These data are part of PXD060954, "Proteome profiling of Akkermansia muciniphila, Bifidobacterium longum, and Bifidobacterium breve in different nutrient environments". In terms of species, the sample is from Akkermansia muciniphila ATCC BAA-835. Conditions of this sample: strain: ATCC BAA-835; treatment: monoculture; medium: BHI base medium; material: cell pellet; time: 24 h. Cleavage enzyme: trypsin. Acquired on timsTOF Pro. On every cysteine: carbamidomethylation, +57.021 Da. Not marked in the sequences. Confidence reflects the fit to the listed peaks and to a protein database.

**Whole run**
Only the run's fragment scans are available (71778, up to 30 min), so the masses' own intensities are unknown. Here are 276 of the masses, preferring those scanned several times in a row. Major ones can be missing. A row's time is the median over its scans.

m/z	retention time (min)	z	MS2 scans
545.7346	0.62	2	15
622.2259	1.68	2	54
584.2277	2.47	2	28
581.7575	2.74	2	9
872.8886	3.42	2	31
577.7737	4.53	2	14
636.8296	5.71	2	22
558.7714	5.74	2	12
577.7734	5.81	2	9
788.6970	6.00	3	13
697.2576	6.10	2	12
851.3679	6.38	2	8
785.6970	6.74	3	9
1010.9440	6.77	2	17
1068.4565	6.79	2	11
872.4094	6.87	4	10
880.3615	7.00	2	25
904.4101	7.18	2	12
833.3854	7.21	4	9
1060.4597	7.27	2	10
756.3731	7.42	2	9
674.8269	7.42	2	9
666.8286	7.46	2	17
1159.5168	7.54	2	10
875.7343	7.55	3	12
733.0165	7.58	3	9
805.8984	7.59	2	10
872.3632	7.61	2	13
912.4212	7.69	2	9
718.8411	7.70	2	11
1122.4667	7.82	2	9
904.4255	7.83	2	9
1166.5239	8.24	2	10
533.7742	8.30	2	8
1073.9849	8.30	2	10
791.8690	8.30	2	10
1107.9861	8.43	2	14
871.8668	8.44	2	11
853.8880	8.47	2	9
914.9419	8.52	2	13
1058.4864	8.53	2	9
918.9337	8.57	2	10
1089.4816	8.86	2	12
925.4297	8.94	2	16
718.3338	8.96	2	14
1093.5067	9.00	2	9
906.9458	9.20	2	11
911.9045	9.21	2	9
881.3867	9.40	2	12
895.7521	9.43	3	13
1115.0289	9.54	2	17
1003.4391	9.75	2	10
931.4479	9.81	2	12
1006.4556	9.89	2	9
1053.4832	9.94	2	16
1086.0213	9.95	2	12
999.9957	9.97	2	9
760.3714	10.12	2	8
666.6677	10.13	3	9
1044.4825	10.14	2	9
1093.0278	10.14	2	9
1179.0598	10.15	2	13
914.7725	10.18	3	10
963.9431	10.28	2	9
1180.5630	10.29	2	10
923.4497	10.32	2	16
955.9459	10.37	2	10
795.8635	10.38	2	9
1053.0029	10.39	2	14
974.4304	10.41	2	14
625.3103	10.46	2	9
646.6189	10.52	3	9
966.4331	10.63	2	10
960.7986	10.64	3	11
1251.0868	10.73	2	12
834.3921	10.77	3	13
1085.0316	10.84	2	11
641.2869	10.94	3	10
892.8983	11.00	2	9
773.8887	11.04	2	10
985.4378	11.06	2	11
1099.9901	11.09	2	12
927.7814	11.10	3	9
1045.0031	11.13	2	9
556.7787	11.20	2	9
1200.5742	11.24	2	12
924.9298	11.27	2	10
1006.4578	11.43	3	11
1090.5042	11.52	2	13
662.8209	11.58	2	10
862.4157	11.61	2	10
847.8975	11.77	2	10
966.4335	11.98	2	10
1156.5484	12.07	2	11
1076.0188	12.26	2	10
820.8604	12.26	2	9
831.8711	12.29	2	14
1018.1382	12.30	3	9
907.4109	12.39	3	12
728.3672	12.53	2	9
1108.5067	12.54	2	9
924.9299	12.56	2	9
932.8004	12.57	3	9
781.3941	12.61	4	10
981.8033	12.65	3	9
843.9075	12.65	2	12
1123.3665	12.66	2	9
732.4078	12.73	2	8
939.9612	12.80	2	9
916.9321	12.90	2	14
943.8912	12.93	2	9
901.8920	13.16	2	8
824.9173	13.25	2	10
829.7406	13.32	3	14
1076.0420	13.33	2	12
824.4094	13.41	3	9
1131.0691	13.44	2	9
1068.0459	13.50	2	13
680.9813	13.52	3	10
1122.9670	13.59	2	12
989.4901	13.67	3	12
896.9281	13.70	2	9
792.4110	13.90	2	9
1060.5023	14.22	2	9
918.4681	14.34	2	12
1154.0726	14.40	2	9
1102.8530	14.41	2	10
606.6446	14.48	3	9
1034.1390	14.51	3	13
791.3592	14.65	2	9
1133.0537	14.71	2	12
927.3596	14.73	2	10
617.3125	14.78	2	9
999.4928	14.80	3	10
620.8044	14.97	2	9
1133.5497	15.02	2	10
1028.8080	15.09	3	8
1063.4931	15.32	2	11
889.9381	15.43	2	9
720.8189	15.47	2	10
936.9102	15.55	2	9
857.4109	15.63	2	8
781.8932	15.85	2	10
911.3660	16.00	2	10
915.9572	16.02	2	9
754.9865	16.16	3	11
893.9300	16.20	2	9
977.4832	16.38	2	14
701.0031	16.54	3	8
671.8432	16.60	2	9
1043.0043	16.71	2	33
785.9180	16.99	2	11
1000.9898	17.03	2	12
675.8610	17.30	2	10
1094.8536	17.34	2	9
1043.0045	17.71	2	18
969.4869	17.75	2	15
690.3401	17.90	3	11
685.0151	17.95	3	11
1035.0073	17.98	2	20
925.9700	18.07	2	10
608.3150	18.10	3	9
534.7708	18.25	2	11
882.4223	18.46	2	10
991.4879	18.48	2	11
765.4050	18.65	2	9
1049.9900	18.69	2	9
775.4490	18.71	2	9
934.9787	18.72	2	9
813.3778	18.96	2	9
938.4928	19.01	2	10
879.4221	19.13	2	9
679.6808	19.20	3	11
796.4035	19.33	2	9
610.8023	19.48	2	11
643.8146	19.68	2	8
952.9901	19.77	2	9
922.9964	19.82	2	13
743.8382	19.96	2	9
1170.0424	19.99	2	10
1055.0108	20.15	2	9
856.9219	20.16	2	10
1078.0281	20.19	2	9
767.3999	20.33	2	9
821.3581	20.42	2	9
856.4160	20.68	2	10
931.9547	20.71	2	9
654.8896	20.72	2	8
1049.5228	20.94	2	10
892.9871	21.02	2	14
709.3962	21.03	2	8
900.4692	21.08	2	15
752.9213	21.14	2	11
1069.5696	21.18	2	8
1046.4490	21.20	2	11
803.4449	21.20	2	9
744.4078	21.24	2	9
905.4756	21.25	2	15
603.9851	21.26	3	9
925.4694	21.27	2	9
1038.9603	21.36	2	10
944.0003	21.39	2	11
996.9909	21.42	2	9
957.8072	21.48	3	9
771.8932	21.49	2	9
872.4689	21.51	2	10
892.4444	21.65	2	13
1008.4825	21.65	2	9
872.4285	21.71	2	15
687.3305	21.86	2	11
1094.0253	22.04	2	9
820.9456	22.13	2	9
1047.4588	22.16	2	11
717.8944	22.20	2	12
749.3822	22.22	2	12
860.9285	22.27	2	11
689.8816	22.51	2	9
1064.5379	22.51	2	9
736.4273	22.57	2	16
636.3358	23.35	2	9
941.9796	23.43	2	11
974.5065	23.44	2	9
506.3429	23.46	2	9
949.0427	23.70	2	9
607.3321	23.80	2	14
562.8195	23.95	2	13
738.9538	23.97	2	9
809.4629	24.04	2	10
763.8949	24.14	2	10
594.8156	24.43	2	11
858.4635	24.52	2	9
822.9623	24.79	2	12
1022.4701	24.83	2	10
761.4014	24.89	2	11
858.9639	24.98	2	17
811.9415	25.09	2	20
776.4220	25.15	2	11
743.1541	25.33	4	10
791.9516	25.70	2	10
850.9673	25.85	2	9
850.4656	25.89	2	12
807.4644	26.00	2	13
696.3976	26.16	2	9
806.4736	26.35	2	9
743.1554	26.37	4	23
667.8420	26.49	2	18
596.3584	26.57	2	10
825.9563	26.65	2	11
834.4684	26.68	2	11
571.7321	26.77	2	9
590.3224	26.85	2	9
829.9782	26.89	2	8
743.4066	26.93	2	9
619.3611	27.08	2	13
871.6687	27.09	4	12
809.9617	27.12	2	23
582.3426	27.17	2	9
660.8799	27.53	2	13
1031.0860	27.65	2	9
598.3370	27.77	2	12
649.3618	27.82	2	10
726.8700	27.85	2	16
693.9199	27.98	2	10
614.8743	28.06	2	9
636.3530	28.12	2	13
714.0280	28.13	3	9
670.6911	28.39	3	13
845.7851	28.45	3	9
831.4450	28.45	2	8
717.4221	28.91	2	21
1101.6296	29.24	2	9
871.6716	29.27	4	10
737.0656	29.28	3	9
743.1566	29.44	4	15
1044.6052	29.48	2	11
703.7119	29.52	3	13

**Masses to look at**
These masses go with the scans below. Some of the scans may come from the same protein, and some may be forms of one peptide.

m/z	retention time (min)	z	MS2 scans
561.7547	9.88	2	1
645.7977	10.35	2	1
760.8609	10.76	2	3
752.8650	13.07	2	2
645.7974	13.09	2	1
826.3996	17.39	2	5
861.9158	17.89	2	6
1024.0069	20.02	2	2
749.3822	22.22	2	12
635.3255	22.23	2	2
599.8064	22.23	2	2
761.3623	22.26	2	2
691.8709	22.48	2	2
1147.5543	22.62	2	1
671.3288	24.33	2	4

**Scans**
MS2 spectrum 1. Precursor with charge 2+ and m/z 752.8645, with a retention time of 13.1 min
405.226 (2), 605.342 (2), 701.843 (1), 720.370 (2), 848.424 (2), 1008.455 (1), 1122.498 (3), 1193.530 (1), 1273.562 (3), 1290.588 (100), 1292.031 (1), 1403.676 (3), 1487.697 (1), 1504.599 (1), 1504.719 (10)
Peptide call: TLPANCQDTVVMR
Probability correct: 99%
Other candidates: none in contention
Peak annotations:
* 405.23 = y3
* 605.34 = y5
* 720.37 = y6
* 848.42 = y7
* 1008.46 = y8
* 1122.50 = y9
* 1193.53 = y10
* 1273.56 = y11-NH3
* 1290.59 = y11
* 1403.68 = y12
* 1504.72 = precursor

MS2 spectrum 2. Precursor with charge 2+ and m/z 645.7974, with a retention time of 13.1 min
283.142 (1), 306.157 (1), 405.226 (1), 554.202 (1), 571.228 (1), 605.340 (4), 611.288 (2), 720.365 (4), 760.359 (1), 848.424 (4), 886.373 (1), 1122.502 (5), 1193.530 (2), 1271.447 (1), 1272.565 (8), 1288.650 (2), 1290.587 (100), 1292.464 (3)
Relative to scan 1, this peptide measures about 214.13 Da lighter. Recurring here: scan 1's y3, y5, y6, y7, y9 and y10.
Peptide call: PANCQDTVVMR
Probability correct: 99%
Other candidates: none in contention
Peak annotations:
* 283.14 = b3
* 306.16 = y2
* 405.23 = y3
* 554.20 = b5-NH3
* 571.23 = b5
* 605.34 = y5
* 720.37 = y6
* 848.42 = y7
* 886.37 = b8
* 1122.50 = y9
* 1193.53 = y10
* 1290.59 = precursor

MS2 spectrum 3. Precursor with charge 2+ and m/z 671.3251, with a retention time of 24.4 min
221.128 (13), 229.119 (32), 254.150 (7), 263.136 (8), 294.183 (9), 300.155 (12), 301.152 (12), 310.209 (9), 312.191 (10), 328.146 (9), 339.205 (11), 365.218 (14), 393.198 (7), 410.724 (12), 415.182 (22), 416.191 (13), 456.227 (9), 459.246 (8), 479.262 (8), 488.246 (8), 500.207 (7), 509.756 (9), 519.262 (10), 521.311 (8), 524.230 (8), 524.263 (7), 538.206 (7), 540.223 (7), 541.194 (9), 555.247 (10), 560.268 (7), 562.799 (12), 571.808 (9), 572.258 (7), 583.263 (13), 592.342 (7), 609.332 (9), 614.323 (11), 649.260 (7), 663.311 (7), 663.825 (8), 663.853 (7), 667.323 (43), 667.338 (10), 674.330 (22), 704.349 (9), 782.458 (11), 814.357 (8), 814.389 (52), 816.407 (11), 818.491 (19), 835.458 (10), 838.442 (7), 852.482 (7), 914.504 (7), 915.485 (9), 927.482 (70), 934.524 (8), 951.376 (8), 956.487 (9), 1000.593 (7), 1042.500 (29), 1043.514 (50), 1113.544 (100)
Peptide call: DLADLFLEDYK
Probability correct: 90%
Other candidates: none in contention
Peak annotations:
* 229.12 = b2
* 300.16 = b3
* 415.18 = b4
* 667.32 = y5
* 814.39 = y6
* 927.48 = y7
* 1042.50 = y8
* 1113.54 = y9

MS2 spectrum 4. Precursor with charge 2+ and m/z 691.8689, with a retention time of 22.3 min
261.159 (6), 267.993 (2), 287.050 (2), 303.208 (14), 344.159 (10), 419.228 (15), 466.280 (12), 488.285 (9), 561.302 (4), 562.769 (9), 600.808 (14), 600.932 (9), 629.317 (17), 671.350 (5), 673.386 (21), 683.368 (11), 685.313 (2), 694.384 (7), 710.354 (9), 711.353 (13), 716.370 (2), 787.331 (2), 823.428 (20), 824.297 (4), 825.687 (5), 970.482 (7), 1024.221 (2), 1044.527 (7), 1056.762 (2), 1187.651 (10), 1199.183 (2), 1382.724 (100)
Peptide call: LADLFLEDYKR
Probability correct: 98%
Other candidates: none in contention
Peak annotations:
* 303.21 = y2
* 466.28 = y3
* 673.39 = b6
* 683.37 = precursor-NH3(2+)
* 710.35 = y5
* 823.43 = y6
* 970.48 = y7
* 1382.72 = precursor

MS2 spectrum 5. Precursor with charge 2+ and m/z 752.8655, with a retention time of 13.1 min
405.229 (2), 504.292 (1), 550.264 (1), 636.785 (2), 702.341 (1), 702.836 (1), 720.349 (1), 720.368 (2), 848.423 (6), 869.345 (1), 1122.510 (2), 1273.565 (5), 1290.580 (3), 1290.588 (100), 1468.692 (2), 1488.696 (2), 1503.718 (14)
The same precursor as scan 1 and at about the same time. The peaks in common include scan 1's y3, y6, y7, y9 and y11.
Peptide call: TLPANCQDTVVMR
Probability correct: 99%
Other candidates: none in contention
Peak annotations:
* 405.23 = y3
* 504.29 = y4
* 636.79 = y11-H2O(2+)
* 702.34 = y12(2+)
* 720.37 = y6
* 848.42 = y7
* 1122.51 = y9
* 1273.57 = y11-NH3
* 1290.59 = y11

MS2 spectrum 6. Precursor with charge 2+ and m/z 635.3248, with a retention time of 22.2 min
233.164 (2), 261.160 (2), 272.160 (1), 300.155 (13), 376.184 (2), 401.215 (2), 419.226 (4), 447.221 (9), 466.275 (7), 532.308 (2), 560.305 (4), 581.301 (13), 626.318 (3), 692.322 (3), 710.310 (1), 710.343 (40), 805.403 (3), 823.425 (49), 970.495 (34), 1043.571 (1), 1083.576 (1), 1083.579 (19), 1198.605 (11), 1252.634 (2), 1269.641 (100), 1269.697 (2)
Against scan 4, the neutral mass is about 113.09 Da lighter. The peaks in common include scan 4's y3, y5, y6 and y7. Moved by the same mass: scan 4's b6 to 560.31 (b5 here).
Peptide call: ADLFLEDYKR
Probability correct: 99%
Other candidates: none in contention
Peak annotations:
* 233.16 = int. LF-CO
* 261.16 = int. LF
* 272.16 = a3
* 300.16 = b3
* 376.18 = int. DLF
* 419.23 = a4
* 447.22 = b4
* 466.28 = y3
* 532.31 = a5
* 560.31 = b5
* 581.30 = y4
* 626.32 = precursor-H2O(2+)
* 710.34 = y5
* 823.43 = y6
* 970.50 = y7
* 1083.58 = y8
* 1198.61 = y9
* 1269.64 = precursor

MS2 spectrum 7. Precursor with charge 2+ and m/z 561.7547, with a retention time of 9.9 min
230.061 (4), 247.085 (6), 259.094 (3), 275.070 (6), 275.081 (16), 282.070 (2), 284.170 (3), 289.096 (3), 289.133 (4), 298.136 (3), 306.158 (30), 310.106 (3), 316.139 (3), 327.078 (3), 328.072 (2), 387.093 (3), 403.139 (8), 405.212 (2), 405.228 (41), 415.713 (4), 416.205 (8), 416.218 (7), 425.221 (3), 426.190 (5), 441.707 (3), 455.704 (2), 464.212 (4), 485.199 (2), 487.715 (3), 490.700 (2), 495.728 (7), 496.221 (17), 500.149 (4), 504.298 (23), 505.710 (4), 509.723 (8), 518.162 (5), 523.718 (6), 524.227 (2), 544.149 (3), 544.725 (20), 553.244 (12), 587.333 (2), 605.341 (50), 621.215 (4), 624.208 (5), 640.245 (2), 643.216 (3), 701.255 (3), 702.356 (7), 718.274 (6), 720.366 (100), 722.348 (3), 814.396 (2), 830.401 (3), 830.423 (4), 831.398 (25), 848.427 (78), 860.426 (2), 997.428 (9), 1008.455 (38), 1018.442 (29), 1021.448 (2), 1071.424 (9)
Compared with scan 2, this peptide measures about 168.09 Da lighter. Shared peaks include scan 2's y2, y3, y5, y6 and y7. Moved by the same mass: scan 2's b5 to 403.14 (b3 here), b8 to 718.27 (b6 here).
Peptide call: NCQDTVVMR
Probability correct: 99%
Other candidates: none in contention
Peak annotations:
* 247.09 = a2
* 275.08 = b2
* 289.10 = int. CQ
* 289.13 = y2-NH3
* 306.16 = y2
* 403.14 = b3
* 405.23 = y3
* 415.71 = y7-H2O(2+)
* 416.21 = y7-NH3(2+)
* 495.73 = y8-H2O(2+)
* 496.22 = y8-NH3(2+)
* 500.15 = b4-H2O
* 504.30 = y4
* 518.16 = b4
* 553.24 = precursor-NH3(2+)
* 587.33 = y5-H2O
* 605.34 = y5
* 701.26 = b6-NH3
* 702.36 = y6-H2O
* 718.27 = b6
* 720.37 = y6
* 830.42 = y7-H2O
* 831.40 = y7-NH3
* 848.43 = y7
* 1008.46 = y8

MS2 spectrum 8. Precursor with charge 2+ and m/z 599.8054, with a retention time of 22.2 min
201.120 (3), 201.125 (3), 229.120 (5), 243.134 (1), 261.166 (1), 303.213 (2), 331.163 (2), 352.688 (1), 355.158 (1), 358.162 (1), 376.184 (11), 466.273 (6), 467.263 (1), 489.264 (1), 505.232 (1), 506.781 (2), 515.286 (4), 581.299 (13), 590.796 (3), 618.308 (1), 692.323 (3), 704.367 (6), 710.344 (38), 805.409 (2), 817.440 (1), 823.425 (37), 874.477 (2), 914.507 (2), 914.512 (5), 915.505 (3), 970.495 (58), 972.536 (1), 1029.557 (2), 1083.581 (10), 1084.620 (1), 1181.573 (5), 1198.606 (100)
Compared with scan 6, the neutral mass is about 71.04 Da lighter. Shared peaks include scan 6's y3, y4, y5, y6, y7 and y8. Moved by the same mass: scan 6's b3 to 229.12 (b2 here), b4 to 376.18 (b3 here), b5 to 489.26 (b4 here).
Peptide call: DLFLEDYKR
Probability correct: 99%
Other candidates: none in contention
Peak annotations:
* 201.13 = a2
* 229.12 = b2
* 243.13 = int. LE
* 303.21 = y2
* 376.18 = b3
* 466.27 = y3
* 489.26 = b4
* 581.30 = y4
* 590.80 = precursor-H2O(2+)
* 618.31 = b5
* 692.32 = y5-H2O
* 710.34 = y5
* 805.41 = y6-H2O
* 823.43 = y6
* 970.50 = y7
* 1083.58 = y8
* 1198.61 = precursor

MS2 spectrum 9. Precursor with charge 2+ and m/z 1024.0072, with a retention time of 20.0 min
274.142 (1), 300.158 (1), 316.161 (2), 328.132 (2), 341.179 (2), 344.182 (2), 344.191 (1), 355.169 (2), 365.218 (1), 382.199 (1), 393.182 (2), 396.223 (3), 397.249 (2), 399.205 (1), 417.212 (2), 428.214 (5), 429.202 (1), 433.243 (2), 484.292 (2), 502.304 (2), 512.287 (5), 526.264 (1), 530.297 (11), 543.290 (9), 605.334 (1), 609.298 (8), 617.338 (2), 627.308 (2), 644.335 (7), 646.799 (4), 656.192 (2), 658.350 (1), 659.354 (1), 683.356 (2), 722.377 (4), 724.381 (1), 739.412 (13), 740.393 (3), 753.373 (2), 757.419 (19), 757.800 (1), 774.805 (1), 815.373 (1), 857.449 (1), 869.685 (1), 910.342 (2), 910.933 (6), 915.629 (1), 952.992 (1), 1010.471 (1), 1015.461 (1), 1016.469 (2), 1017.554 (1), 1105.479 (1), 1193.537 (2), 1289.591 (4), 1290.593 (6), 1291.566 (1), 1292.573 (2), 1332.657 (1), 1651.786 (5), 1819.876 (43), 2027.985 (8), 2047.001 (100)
Against scan 1, this peptide measures about 542.29 Da heavier. The peaks in common include that scan's y5, y10 and y11.
Peptide call: QVPAFTLPANCQDTVVMR
Probability correct: 90%
Other candidates: none in contention
Peak annotations:
* 396.22 = b4
* 417.21 = int. PAFT
* 433.24 = int. AFTL
* 526.26 = b5-NH3
* 530.30 = int. PAFTL
* 543.29 = b5
* 605.33 = y5
* 627.31 = b6-NH3
* 644.34 = b6
* 739.41 = b7-H2O
* 740.39 = b7-NH3
* 757.42 = b7
* 1105.48 = y9-NH3
* 1193.54 = y10
* 1290.59 = y11
* 1651.79 = y14
* 1819.88 = y16
* 2047.00 = precursor

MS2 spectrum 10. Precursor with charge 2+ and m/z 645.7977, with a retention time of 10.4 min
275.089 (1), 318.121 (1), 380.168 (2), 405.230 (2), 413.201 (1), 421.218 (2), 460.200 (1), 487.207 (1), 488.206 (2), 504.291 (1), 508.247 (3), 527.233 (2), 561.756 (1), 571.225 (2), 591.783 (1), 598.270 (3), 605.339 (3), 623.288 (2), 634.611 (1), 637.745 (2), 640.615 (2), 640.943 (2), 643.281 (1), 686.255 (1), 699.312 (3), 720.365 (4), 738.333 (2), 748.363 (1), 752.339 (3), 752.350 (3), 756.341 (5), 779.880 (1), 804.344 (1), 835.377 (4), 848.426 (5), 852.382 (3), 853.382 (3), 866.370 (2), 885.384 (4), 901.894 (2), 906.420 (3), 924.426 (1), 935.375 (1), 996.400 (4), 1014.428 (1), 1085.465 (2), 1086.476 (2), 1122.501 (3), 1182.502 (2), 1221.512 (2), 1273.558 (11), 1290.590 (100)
Same precursor as scan 2, but 3 min earlier. The peaks in common include scan 2's b5, y3, y5, y6, y7 and y9.
Peptide call: PANCQDTVVMR
Probability correct: 90%
Other candidates: none in contention
Peak annotations:
* 405.23 = y3
* 504.29 = y4
* 561.76 = y9(2+)
* 571.23 = b5
* 605.34 = y5
* 686.26 = b6
* 720.37 = y6
* 848.43 = y7
* 1122.50 = y9
* 1290.59 = precursor

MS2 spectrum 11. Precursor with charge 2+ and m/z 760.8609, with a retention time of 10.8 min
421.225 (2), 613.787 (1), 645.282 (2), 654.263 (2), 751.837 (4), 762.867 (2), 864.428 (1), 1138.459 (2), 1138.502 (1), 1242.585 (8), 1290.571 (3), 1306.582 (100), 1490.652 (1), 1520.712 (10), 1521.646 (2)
Compared with scan 5, the neutral mass is about 15.99 Da heavier. Moved by the same mass: scan 5's y3 to 421.23, y7 to 864.43, y9 to 1138.50, y11 to 1306.58.
Peptide call: TLPANCQDTVVM[Oxidation]R
Probability correct: 80%
Other candidates: none in contention
Peak annotations:
* 421.23 = y3
* 645.28 = y11-NH3(2+)
* 864.43 = y7
* 1138.50 = y9
* 1242.59 = y11-CH4SO
* 1306.58 = y11
* 1520.71 = precursor

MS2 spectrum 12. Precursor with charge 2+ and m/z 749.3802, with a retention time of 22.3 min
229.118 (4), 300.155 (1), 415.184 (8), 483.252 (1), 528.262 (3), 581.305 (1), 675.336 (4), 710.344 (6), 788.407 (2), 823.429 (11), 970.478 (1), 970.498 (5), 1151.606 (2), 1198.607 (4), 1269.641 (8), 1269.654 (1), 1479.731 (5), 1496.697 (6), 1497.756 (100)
Relative to scan 4, the neutral mass is about 115.02 Da heavier. Recurring here: scan 4's y5, y6 and y7. Moved by the same mass: that scan's b6 to 788.41 (b7 here), y3 to 581.31 (y4 here).
Peptide call: DLADLFLEDYKR
Probability correct: 99%
Other candidates: none in contention
Peak annotations:
* 229.12 = b2
* 300.16 = b3
* 415.18 = b4
* 528.26 = b5
* 581.31 = y4
* 675.34 = b6
* 710.34 = y5
* 788.41 = b7
* 823.43 = y6
* 970.50 = y7
* 1198.61 = y9
* 1269.65 = y10
* 1497.76 = precursor

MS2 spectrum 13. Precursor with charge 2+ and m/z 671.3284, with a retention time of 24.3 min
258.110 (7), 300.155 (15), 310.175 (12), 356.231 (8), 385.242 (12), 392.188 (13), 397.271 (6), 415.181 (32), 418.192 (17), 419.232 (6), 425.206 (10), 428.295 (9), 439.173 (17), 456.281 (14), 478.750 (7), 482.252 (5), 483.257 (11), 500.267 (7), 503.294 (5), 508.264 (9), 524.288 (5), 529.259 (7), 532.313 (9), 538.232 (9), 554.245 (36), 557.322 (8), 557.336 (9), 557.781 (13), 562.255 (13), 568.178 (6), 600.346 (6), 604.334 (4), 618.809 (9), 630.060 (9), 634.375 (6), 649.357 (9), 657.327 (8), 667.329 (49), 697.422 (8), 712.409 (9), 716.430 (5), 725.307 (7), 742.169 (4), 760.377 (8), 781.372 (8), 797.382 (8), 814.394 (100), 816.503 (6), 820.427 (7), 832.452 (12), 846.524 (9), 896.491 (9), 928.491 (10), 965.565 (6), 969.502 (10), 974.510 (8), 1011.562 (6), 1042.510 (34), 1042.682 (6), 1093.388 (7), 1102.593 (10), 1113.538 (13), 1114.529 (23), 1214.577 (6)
The same precursor as scan 3 and at about the same time. Shared peaks include that scan's b3, b4, y5, y6, y8 and y9.
Peptide call: DLADLFLEDYK
Probability correct: 99%
Other candidates: none in contention
Peak annotations:
* 300.16 = b3
* 310.18 = y2
* 415.18 = b4
* 425.21 = y3
* 554.25 = y4
* 657.33 = b6-H2O
* 667.33 = y5
* 797.38 = y6-NH3
* 814.39 = y6
* 1042.51 = y8
* 1113.54 = y9

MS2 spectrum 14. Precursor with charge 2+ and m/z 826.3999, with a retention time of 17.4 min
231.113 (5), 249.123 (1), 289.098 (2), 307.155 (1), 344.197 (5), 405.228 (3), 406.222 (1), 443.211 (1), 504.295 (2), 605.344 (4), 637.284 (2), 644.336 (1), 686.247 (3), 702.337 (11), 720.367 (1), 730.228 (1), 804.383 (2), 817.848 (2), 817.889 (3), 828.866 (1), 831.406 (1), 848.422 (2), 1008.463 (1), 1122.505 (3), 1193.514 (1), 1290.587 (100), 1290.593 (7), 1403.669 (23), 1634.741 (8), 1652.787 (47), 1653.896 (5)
Against scan 5, this peptide measures about 147.07 Da heavier. The peaks in common include that scan's y3, y4, y6, y7, y9, y11 and y12(2+).
Peptide call: FTLPANCQDTVVMR
Probability correct: 99%
Other candidates: none in contention
Peak annotations:
* 231.11 = b2-H2O
* 249.12 = b2
* 344.20 = b3-H2O
* 405.23 = y3
* 504.30 = y4
* 605.34 = y5
* 637.28 = y11-NH3(2+)
* 644.34 = b6
* 702.34 = y12(2+)
* 720.37 = y6
* 804.38 = b7
* 817.89 = precursor-NH3(2+)
* 831.41 = y7-NH3
* 848.42 = y7
* 1008.46 = y8
* 1122.51 = y9
* 1290.59 = y11
* 1403.67 = y12

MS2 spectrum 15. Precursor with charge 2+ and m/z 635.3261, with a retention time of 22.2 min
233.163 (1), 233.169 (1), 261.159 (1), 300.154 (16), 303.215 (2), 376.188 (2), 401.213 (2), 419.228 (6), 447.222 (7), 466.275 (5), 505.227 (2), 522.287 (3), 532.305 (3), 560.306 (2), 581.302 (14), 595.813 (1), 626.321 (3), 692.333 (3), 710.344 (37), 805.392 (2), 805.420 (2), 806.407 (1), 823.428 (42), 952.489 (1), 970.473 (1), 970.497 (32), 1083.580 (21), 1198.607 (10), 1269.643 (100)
The same precursor as scan 6 and at about the same time. The peaks in common include that scan's b5, y3, y4, y5, y6, y7, y8 and y9.
Peptide call: ADLFLEDYKR
Probability correct: 99%
Other candidates: none in contention
Peak annotations:
* 233.16 = int. LF-CO
* 261.16 = int. LF
* 300.15 = b3
* 303.22 = y2
* 376.19 = int. DLF
* 419.23 = a4
* 447.22 = b4
* 466.28 = y3
* 505.23 = int. FLED
* 560.31 = b5
* 581.30 = y4
* 626.32 = precursor-H2O(2+)
* 692.33 = y5-H2O
* 710.34 = y5
* 805.42 = y6-H2O
* 806.41 = y6-NH3
* 823.43 = y6
* 952.49 = y7-H2O
* 970.50 = y7
* 1083.58 = y8
* 1198.61 = y9
* 1269.64 = precursor

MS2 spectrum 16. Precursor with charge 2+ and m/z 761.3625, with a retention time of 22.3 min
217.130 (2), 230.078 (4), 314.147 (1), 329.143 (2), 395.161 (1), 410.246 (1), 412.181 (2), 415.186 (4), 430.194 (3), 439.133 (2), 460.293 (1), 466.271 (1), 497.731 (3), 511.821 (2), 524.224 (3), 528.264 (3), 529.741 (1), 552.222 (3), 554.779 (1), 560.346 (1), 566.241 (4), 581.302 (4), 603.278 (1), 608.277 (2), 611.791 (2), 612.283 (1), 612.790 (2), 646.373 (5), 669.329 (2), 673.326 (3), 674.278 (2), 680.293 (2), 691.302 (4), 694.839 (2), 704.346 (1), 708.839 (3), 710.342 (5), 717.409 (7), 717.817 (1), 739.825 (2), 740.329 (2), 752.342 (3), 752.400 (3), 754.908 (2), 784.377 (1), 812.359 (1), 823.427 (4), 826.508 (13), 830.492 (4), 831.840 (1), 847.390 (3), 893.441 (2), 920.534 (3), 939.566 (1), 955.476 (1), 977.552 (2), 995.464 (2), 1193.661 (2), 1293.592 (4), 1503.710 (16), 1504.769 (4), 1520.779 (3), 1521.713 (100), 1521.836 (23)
Peptide call: DLADLFLEDYKR plus an aluminium ion in place of three protons (+23.958 Da), site not determined
Probability correct: 40%
Other candidates: none in contention
Peak annotations:
* 439.13 = b4
* 466.27 = y3
* 524.22 = a5
* 552.22 = b5
* 581.30 = y4
* 603.28 = y9-NH3(2+)
* 611.79 = y9(2+)
* 694.84 = y11-H2O(2+)
* 710.34 = y5
* 752.34 = precursor-H2O(2+)
* 784.38 = a7
* 812.36 = b7
* 823.43 = y6
* 1293.59 = y10
* 1521.71 = precursor

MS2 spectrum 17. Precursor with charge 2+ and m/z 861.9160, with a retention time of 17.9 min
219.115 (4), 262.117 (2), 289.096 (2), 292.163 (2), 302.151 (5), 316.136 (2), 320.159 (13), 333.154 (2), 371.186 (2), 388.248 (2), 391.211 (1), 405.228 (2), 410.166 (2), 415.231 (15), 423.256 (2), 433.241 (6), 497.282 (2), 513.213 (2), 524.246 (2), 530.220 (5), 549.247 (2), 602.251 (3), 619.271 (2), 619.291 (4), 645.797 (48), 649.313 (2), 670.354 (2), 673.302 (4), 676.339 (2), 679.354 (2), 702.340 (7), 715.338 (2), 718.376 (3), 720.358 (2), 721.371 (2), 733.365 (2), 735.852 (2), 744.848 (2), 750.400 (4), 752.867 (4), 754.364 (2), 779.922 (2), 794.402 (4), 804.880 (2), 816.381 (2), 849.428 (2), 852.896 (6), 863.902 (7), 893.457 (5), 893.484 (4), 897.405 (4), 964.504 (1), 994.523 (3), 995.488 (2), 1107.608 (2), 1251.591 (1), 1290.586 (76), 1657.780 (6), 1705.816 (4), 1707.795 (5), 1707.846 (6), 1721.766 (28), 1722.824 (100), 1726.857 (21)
Relative to scan 14, the neutral mass is about 71.03 Da heavier. Shared peaks include that scan's y3, y6, y11 and y12(2+). Moved by the same mass: scan 14's b2 to 320.16 (b3 here).
Peptide call: AFTLPANCQDTVVMR
Probability correct: 75%
Other candidates: none in contention
Peak annotations:
* 219.12 = b2
* 292.16 = a3
* 302.15 = b3-H2O
* 320.16 = b3
* 405.23 = y3
* 415.23 = b4-H2O
* 433.24 = b4
* 645.80 = y11(2+)
* 702.34 = y12(2+)
* 720.36 = y6
* 752.87 = y13(2+)
* 1290.59 = y11
* 1722.82 = precursor

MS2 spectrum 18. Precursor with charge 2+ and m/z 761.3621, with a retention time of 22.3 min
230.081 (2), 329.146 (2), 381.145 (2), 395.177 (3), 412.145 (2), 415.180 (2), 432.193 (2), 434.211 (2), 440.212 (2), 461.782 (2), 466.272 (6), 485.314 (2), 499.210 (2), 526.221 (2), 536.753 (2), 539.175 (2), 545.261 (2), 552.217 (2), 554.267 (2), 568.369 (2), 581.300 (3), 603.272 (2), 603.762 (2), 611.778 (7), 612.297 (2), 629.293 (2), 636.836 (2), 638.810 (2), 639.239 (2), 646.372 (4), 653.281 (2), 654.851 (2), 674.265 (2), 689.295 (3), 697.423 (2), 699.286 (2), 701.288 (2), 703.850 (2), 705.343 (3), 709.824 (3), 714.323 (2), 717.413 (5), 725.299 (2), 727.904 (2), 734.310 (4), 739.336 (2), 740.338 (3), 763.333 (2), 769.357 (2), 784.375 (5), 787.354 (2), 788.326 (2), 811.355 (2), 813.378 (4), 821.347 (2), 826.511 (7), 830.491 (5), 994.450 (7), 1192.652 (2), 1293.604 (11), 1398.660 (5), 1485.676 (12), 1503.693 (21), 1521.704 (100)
Against scan 12, this peptide measures about 23.96 Da heavier. Recurring here: scan 12's b4 and y4. Moved by the same mass: scan 12's y5 to 734.31, y7 to 994.45, y10 to 1293.60.
Peptide call: DLADLFLEDYKR with an aluminium ion in place of three protons (+23.958 Da) (unlocalised)
Probability correct: 90%
Other candidates: none in contention
Peak annotations:
* 415.18 = b4
* 466.27 = y3
* 545.26 = y8-H2O(2+)
* 554.27 = y8(2+)
* 581.30 = y4
* 603.27 = y9-NH3(2+)
* 611.78 = y9(2+)
* 703.85 = y11(2+)
* 734.31 = y5
* 994.45 = y7
* 1293.60 = y10
* 1521.70 = precursor

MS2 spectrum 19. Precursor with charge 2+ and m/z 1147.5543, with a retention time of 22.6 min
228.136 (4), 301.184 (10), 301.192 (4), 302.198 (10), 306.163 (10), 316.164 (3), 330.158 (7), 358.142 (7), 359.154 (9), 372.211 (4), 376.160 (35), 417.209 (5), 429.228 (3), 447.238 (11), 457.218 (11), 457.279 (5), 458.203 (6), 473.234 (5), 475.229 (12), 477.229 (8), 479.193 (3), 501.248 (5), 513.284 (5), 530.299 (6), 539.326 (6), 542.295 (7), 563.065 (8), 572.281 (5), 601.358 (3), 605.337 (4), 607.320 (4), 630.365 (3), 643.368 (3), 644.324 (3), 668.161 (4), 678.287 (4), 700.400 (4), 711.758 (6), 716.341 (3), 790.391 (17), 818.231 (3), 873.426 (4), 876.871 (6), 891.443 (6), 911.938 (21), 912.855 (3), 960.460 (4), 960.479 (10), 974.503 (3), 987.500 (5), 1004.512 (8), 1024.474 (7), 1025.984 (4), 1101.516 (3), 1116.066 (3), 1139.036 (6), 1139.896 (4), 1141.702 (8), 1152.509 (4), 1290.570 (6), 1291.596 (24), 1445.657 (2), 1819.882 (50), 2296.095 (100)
Peptide call: GW[Trp->Kynurenin]QVPAFTLPANCQDTVVMR
Probability correct: 40%
Other candidates: none in contention
Peak annotations:
* 306.16 = y2
* 316.16 = int. PAF
* 376.16 = b3
* 417.21 = int. PAFT
* 457.22 = b4-H2O
* 458.20 = b4-NH3
* 475.23 = b4
* 530.30 = int. PAFTL
* 572.28 = b5
* 605.34 = y5
* 790.39 = b7
* 873.43 = b8-H2O
* 891.44 = b8
* 987.50 = b9-NH3
* 1004.51 = b9
* 1139.04 = precursor-NH3(2+)
* 1290.57 = y11
* 1819.88 = y16

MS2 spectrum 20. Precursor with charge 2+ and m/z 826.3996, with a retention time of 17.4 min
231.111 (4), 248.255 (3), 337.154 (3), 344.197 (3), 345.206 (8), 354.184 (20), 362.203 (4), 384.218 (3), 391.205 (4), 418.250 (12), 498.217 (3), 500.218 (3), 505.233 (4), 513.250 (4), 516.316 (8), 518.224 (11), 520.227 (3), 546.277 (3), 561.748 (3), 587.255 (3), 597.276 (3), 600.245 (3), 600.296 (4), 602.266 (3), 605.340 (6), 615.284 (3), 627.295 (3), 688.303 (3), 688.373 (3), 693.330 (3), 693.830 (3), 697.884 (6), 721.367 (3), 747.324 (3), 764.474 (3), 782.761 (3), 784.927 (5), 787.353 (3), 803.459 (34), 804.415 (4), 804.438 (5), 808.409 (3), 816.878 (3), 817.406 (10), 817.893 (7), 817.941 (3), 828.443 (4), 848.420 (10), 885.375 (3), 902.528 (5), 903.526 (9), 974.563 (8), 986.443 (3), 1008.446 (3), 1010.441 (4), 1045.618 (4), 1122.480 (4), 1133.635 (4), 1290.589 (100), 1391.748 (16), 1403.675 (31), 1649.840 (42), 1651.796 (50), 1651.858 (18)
Same precursor as scan 14 and at about the same time. Recurring here: that scan's y5, y7, y8, y9, y11 and y12.
Peptide call: FTLPANCQDTVVMR
Probability correct: 99%
Other candidates: none in contention
Peak annotations:
* 231.11 = b2-H2O
* 344.20 = b3-H2O
* 362.20 = b3
* 561.75 = y9(2+)
* 597.28 = y10(2+)
* 605.34 = y5
* 693.33 = y12-H2O(2+)
* 693.83 = y12-NH3(2+)
* 787.35 = b7-NH3
* 817.41 = precursor-H2O(2+)
* 817.89 = precursor-NH3(2+)
* 848.42 = y7
* 1008.45 = y8
* 1122.48 = y9
* 1290.59 = y11
* 1403.68 = y12

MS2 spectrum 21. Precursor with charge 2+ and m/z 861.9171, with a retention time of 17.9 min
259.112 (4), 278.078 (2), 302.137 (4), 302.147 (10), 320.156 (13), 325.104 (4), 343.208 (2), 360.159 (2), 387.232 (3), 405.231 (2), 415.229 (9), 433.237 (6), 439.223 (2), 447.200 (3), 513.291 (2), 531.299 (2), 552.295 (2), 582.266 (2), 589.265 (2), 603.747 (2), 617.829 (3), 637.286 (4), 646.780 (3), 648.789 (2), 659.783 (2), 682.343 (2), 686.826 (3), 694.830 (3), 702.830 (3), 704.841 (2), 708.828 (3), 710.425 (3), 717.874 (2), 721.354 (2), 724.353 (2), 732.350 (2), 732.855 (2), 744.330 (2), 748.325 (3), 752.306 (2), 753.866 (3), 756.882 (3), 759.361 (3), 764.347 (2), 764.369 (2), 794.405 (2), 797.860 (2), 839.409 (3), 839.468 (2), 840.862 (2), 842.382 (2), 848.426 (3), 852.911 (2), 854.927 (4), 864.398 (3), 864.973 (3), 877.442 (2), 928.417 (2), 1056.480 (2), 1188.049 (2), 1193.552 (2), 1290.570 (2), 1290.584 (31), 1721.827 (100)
Compared with scan 14, the neutral mass is about 71.03 Da heavier. Shared peaks include that scan's y3, y7 and y11. Moved by the same mass: that scan's b2 to 320.16 (b3 here), y9 to 1193.55 (y10 here).
Peptide call: AFTLPANCQDTVVMR
Probability correct: 75%
Other candidates: none in contention
Peak annotations:
* 302.15 = b3-H2O
* 320.16 = b3
* 405.23 = y3
* 415.23 = b4-H2O
* 433.24 = b4
* 637.29 = y11-NH3(2+)
* 848.43 = y7
* 852.91 = precursor-H2O(2+)
* 1193.55 = y10
* 1290.58 = y11

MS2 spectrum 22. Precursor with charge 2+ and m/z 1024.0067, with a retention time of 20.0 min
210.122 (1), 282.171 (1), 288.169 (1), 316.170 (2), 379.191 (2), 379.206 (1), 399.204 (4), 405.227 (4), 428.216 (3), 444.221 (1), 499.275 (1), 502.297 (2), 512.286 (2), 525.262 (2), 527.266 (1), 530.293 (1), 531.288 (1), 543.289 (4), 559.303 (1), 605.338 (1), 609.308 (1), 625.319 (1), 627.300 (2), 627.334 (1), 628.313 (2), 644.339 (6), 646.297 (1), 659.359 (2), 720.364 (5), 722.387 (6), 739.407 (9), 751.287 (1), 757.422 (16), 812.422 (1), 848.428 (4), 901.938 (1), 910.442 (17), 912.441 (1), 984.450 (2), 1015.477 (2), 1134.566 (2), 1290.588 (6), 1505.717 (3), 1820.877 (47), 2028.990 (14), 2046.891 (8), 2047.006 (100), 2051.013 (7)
Same precursor as scan 9 and at about the same time. The peaks in common include scan 9's b5, b6, b7, y5 and y11.
Peptide call: QVPAFTLPANCQDTVVMR
Probability correct: 90%
Other candidates: none in contention
Peak annotations:
* 210.12 = b2-H2O
* 405.23 = y3
* 530.29 = int. PAFTL
* 543.29 = b5
* 605.34 = y5
* 644.34 = b6
* 720.36 = y6
* 739.41 = b7-H2O
* 757.42 = b7
* 848.43 = y7
* 910.44 = y16(2+)
* 1290.59 = y11
* 2047.01 = precursor

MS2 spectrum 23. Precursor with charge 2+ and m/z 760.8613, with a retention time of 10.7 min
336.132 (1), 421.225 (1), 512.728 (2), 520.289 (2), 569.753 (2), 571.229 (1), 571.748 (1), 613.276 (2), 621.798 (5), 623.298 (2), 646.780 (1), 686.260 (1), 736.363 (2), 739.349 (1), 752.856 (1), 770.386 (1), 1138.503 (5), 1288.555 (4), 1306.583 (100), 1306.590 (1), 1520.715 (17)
Relative to scan 5, this peptide measures about 15.99 Da heavier. Shifted by that mass: that scan's y3 to 421.23, y4 to 520.29, y6 to 736.36, y9 to 1138.50, y11 to 1306.59.
Peptide call: TLPANCQDTVVM[Oxidation]R
Probability correct: 90%
Other candidates: none in contention
Peak annotations:
* 421.23 = y3
* 512.73 = y8(2+)
* 520.29 = y4
* 569.75 = y9(2+)
* 736.36 = y6
* 1138.50 = y9
* 1288.56 = y11-H2O
* 1306.59 = y11
* 1520.72 = precursor

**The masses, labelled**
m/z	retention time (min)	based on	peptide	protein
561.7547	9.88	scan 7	NCQDTVVMR	Glutamate decarboxylase (B2UN99)
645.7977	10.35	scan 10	PANCQDTVVMR	Glutamate decarboxylase (B2UN99)
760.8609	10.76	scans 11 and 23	TLPANCQDTVVM[Oxidation]R	Glutamate decarboxylase (B2UN99)
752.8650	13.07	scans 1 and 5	TLPANCQDTVVMR	Glutamate decarboxylase (B2UN99)
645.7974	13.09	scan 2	PANCQDTVVMR	Glutamate decarboxylase (B2UN99)
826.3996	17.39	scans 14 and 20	FTLPANCQDTVVMR	Glutamate decarboxylase (B2UN99)
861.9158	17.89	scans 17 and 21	AFTLPANCQDTVVMR (uncertain)	Glutamate decarboxylase (B2UN99), if the peptide is right
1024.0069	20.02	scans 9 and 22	QVPAFTLPANCQDTVVMR	Glutamate decarboxylase (B2UN99)
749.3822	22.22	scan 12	DLADLFLEDYKR	Glutamate decarboxylase (B2UN99)
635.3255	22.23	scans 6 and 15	ADLFLEDYKR	Glutamate decarboxylase (B2UN99)
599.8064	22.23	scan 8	DLFLEDYKR	Glutamate decarboxylase (B2UN99)
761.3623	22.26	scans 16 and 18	DLADLFLEDYKR plus an aluminium ion in place of three protons (+23.958 Da), site not determined	Glutamate decarboxylase (B2UN99)
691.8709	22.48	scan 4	LADLFLEDYKR	Glutamate decarboxylase (B2UN99)
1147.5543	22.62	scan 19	GW[Trp->Kynurenin]QVPAFTLPANCQDTVVMR (only a guess)	Glutamate decarboxylase (B2UN99), if the peptide is right
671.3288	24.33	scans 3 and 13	DLADLFLEDYK	Glutamate decarboxylase (B2UN99)

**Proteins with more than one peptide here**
- Scans 1, 2, 3, 4, 5, 6, 7, 8, 9, 10, 12, 13, 14, 15, 18, 20, 22 and 23: 10 peptides of Glutamate decarboxylase (Amuc_0372, B2UN99). These scans cover residues 403-420 and 430-441 of its 466 residues. Scans 11, 16, 17, 19 and 21 may belong here too.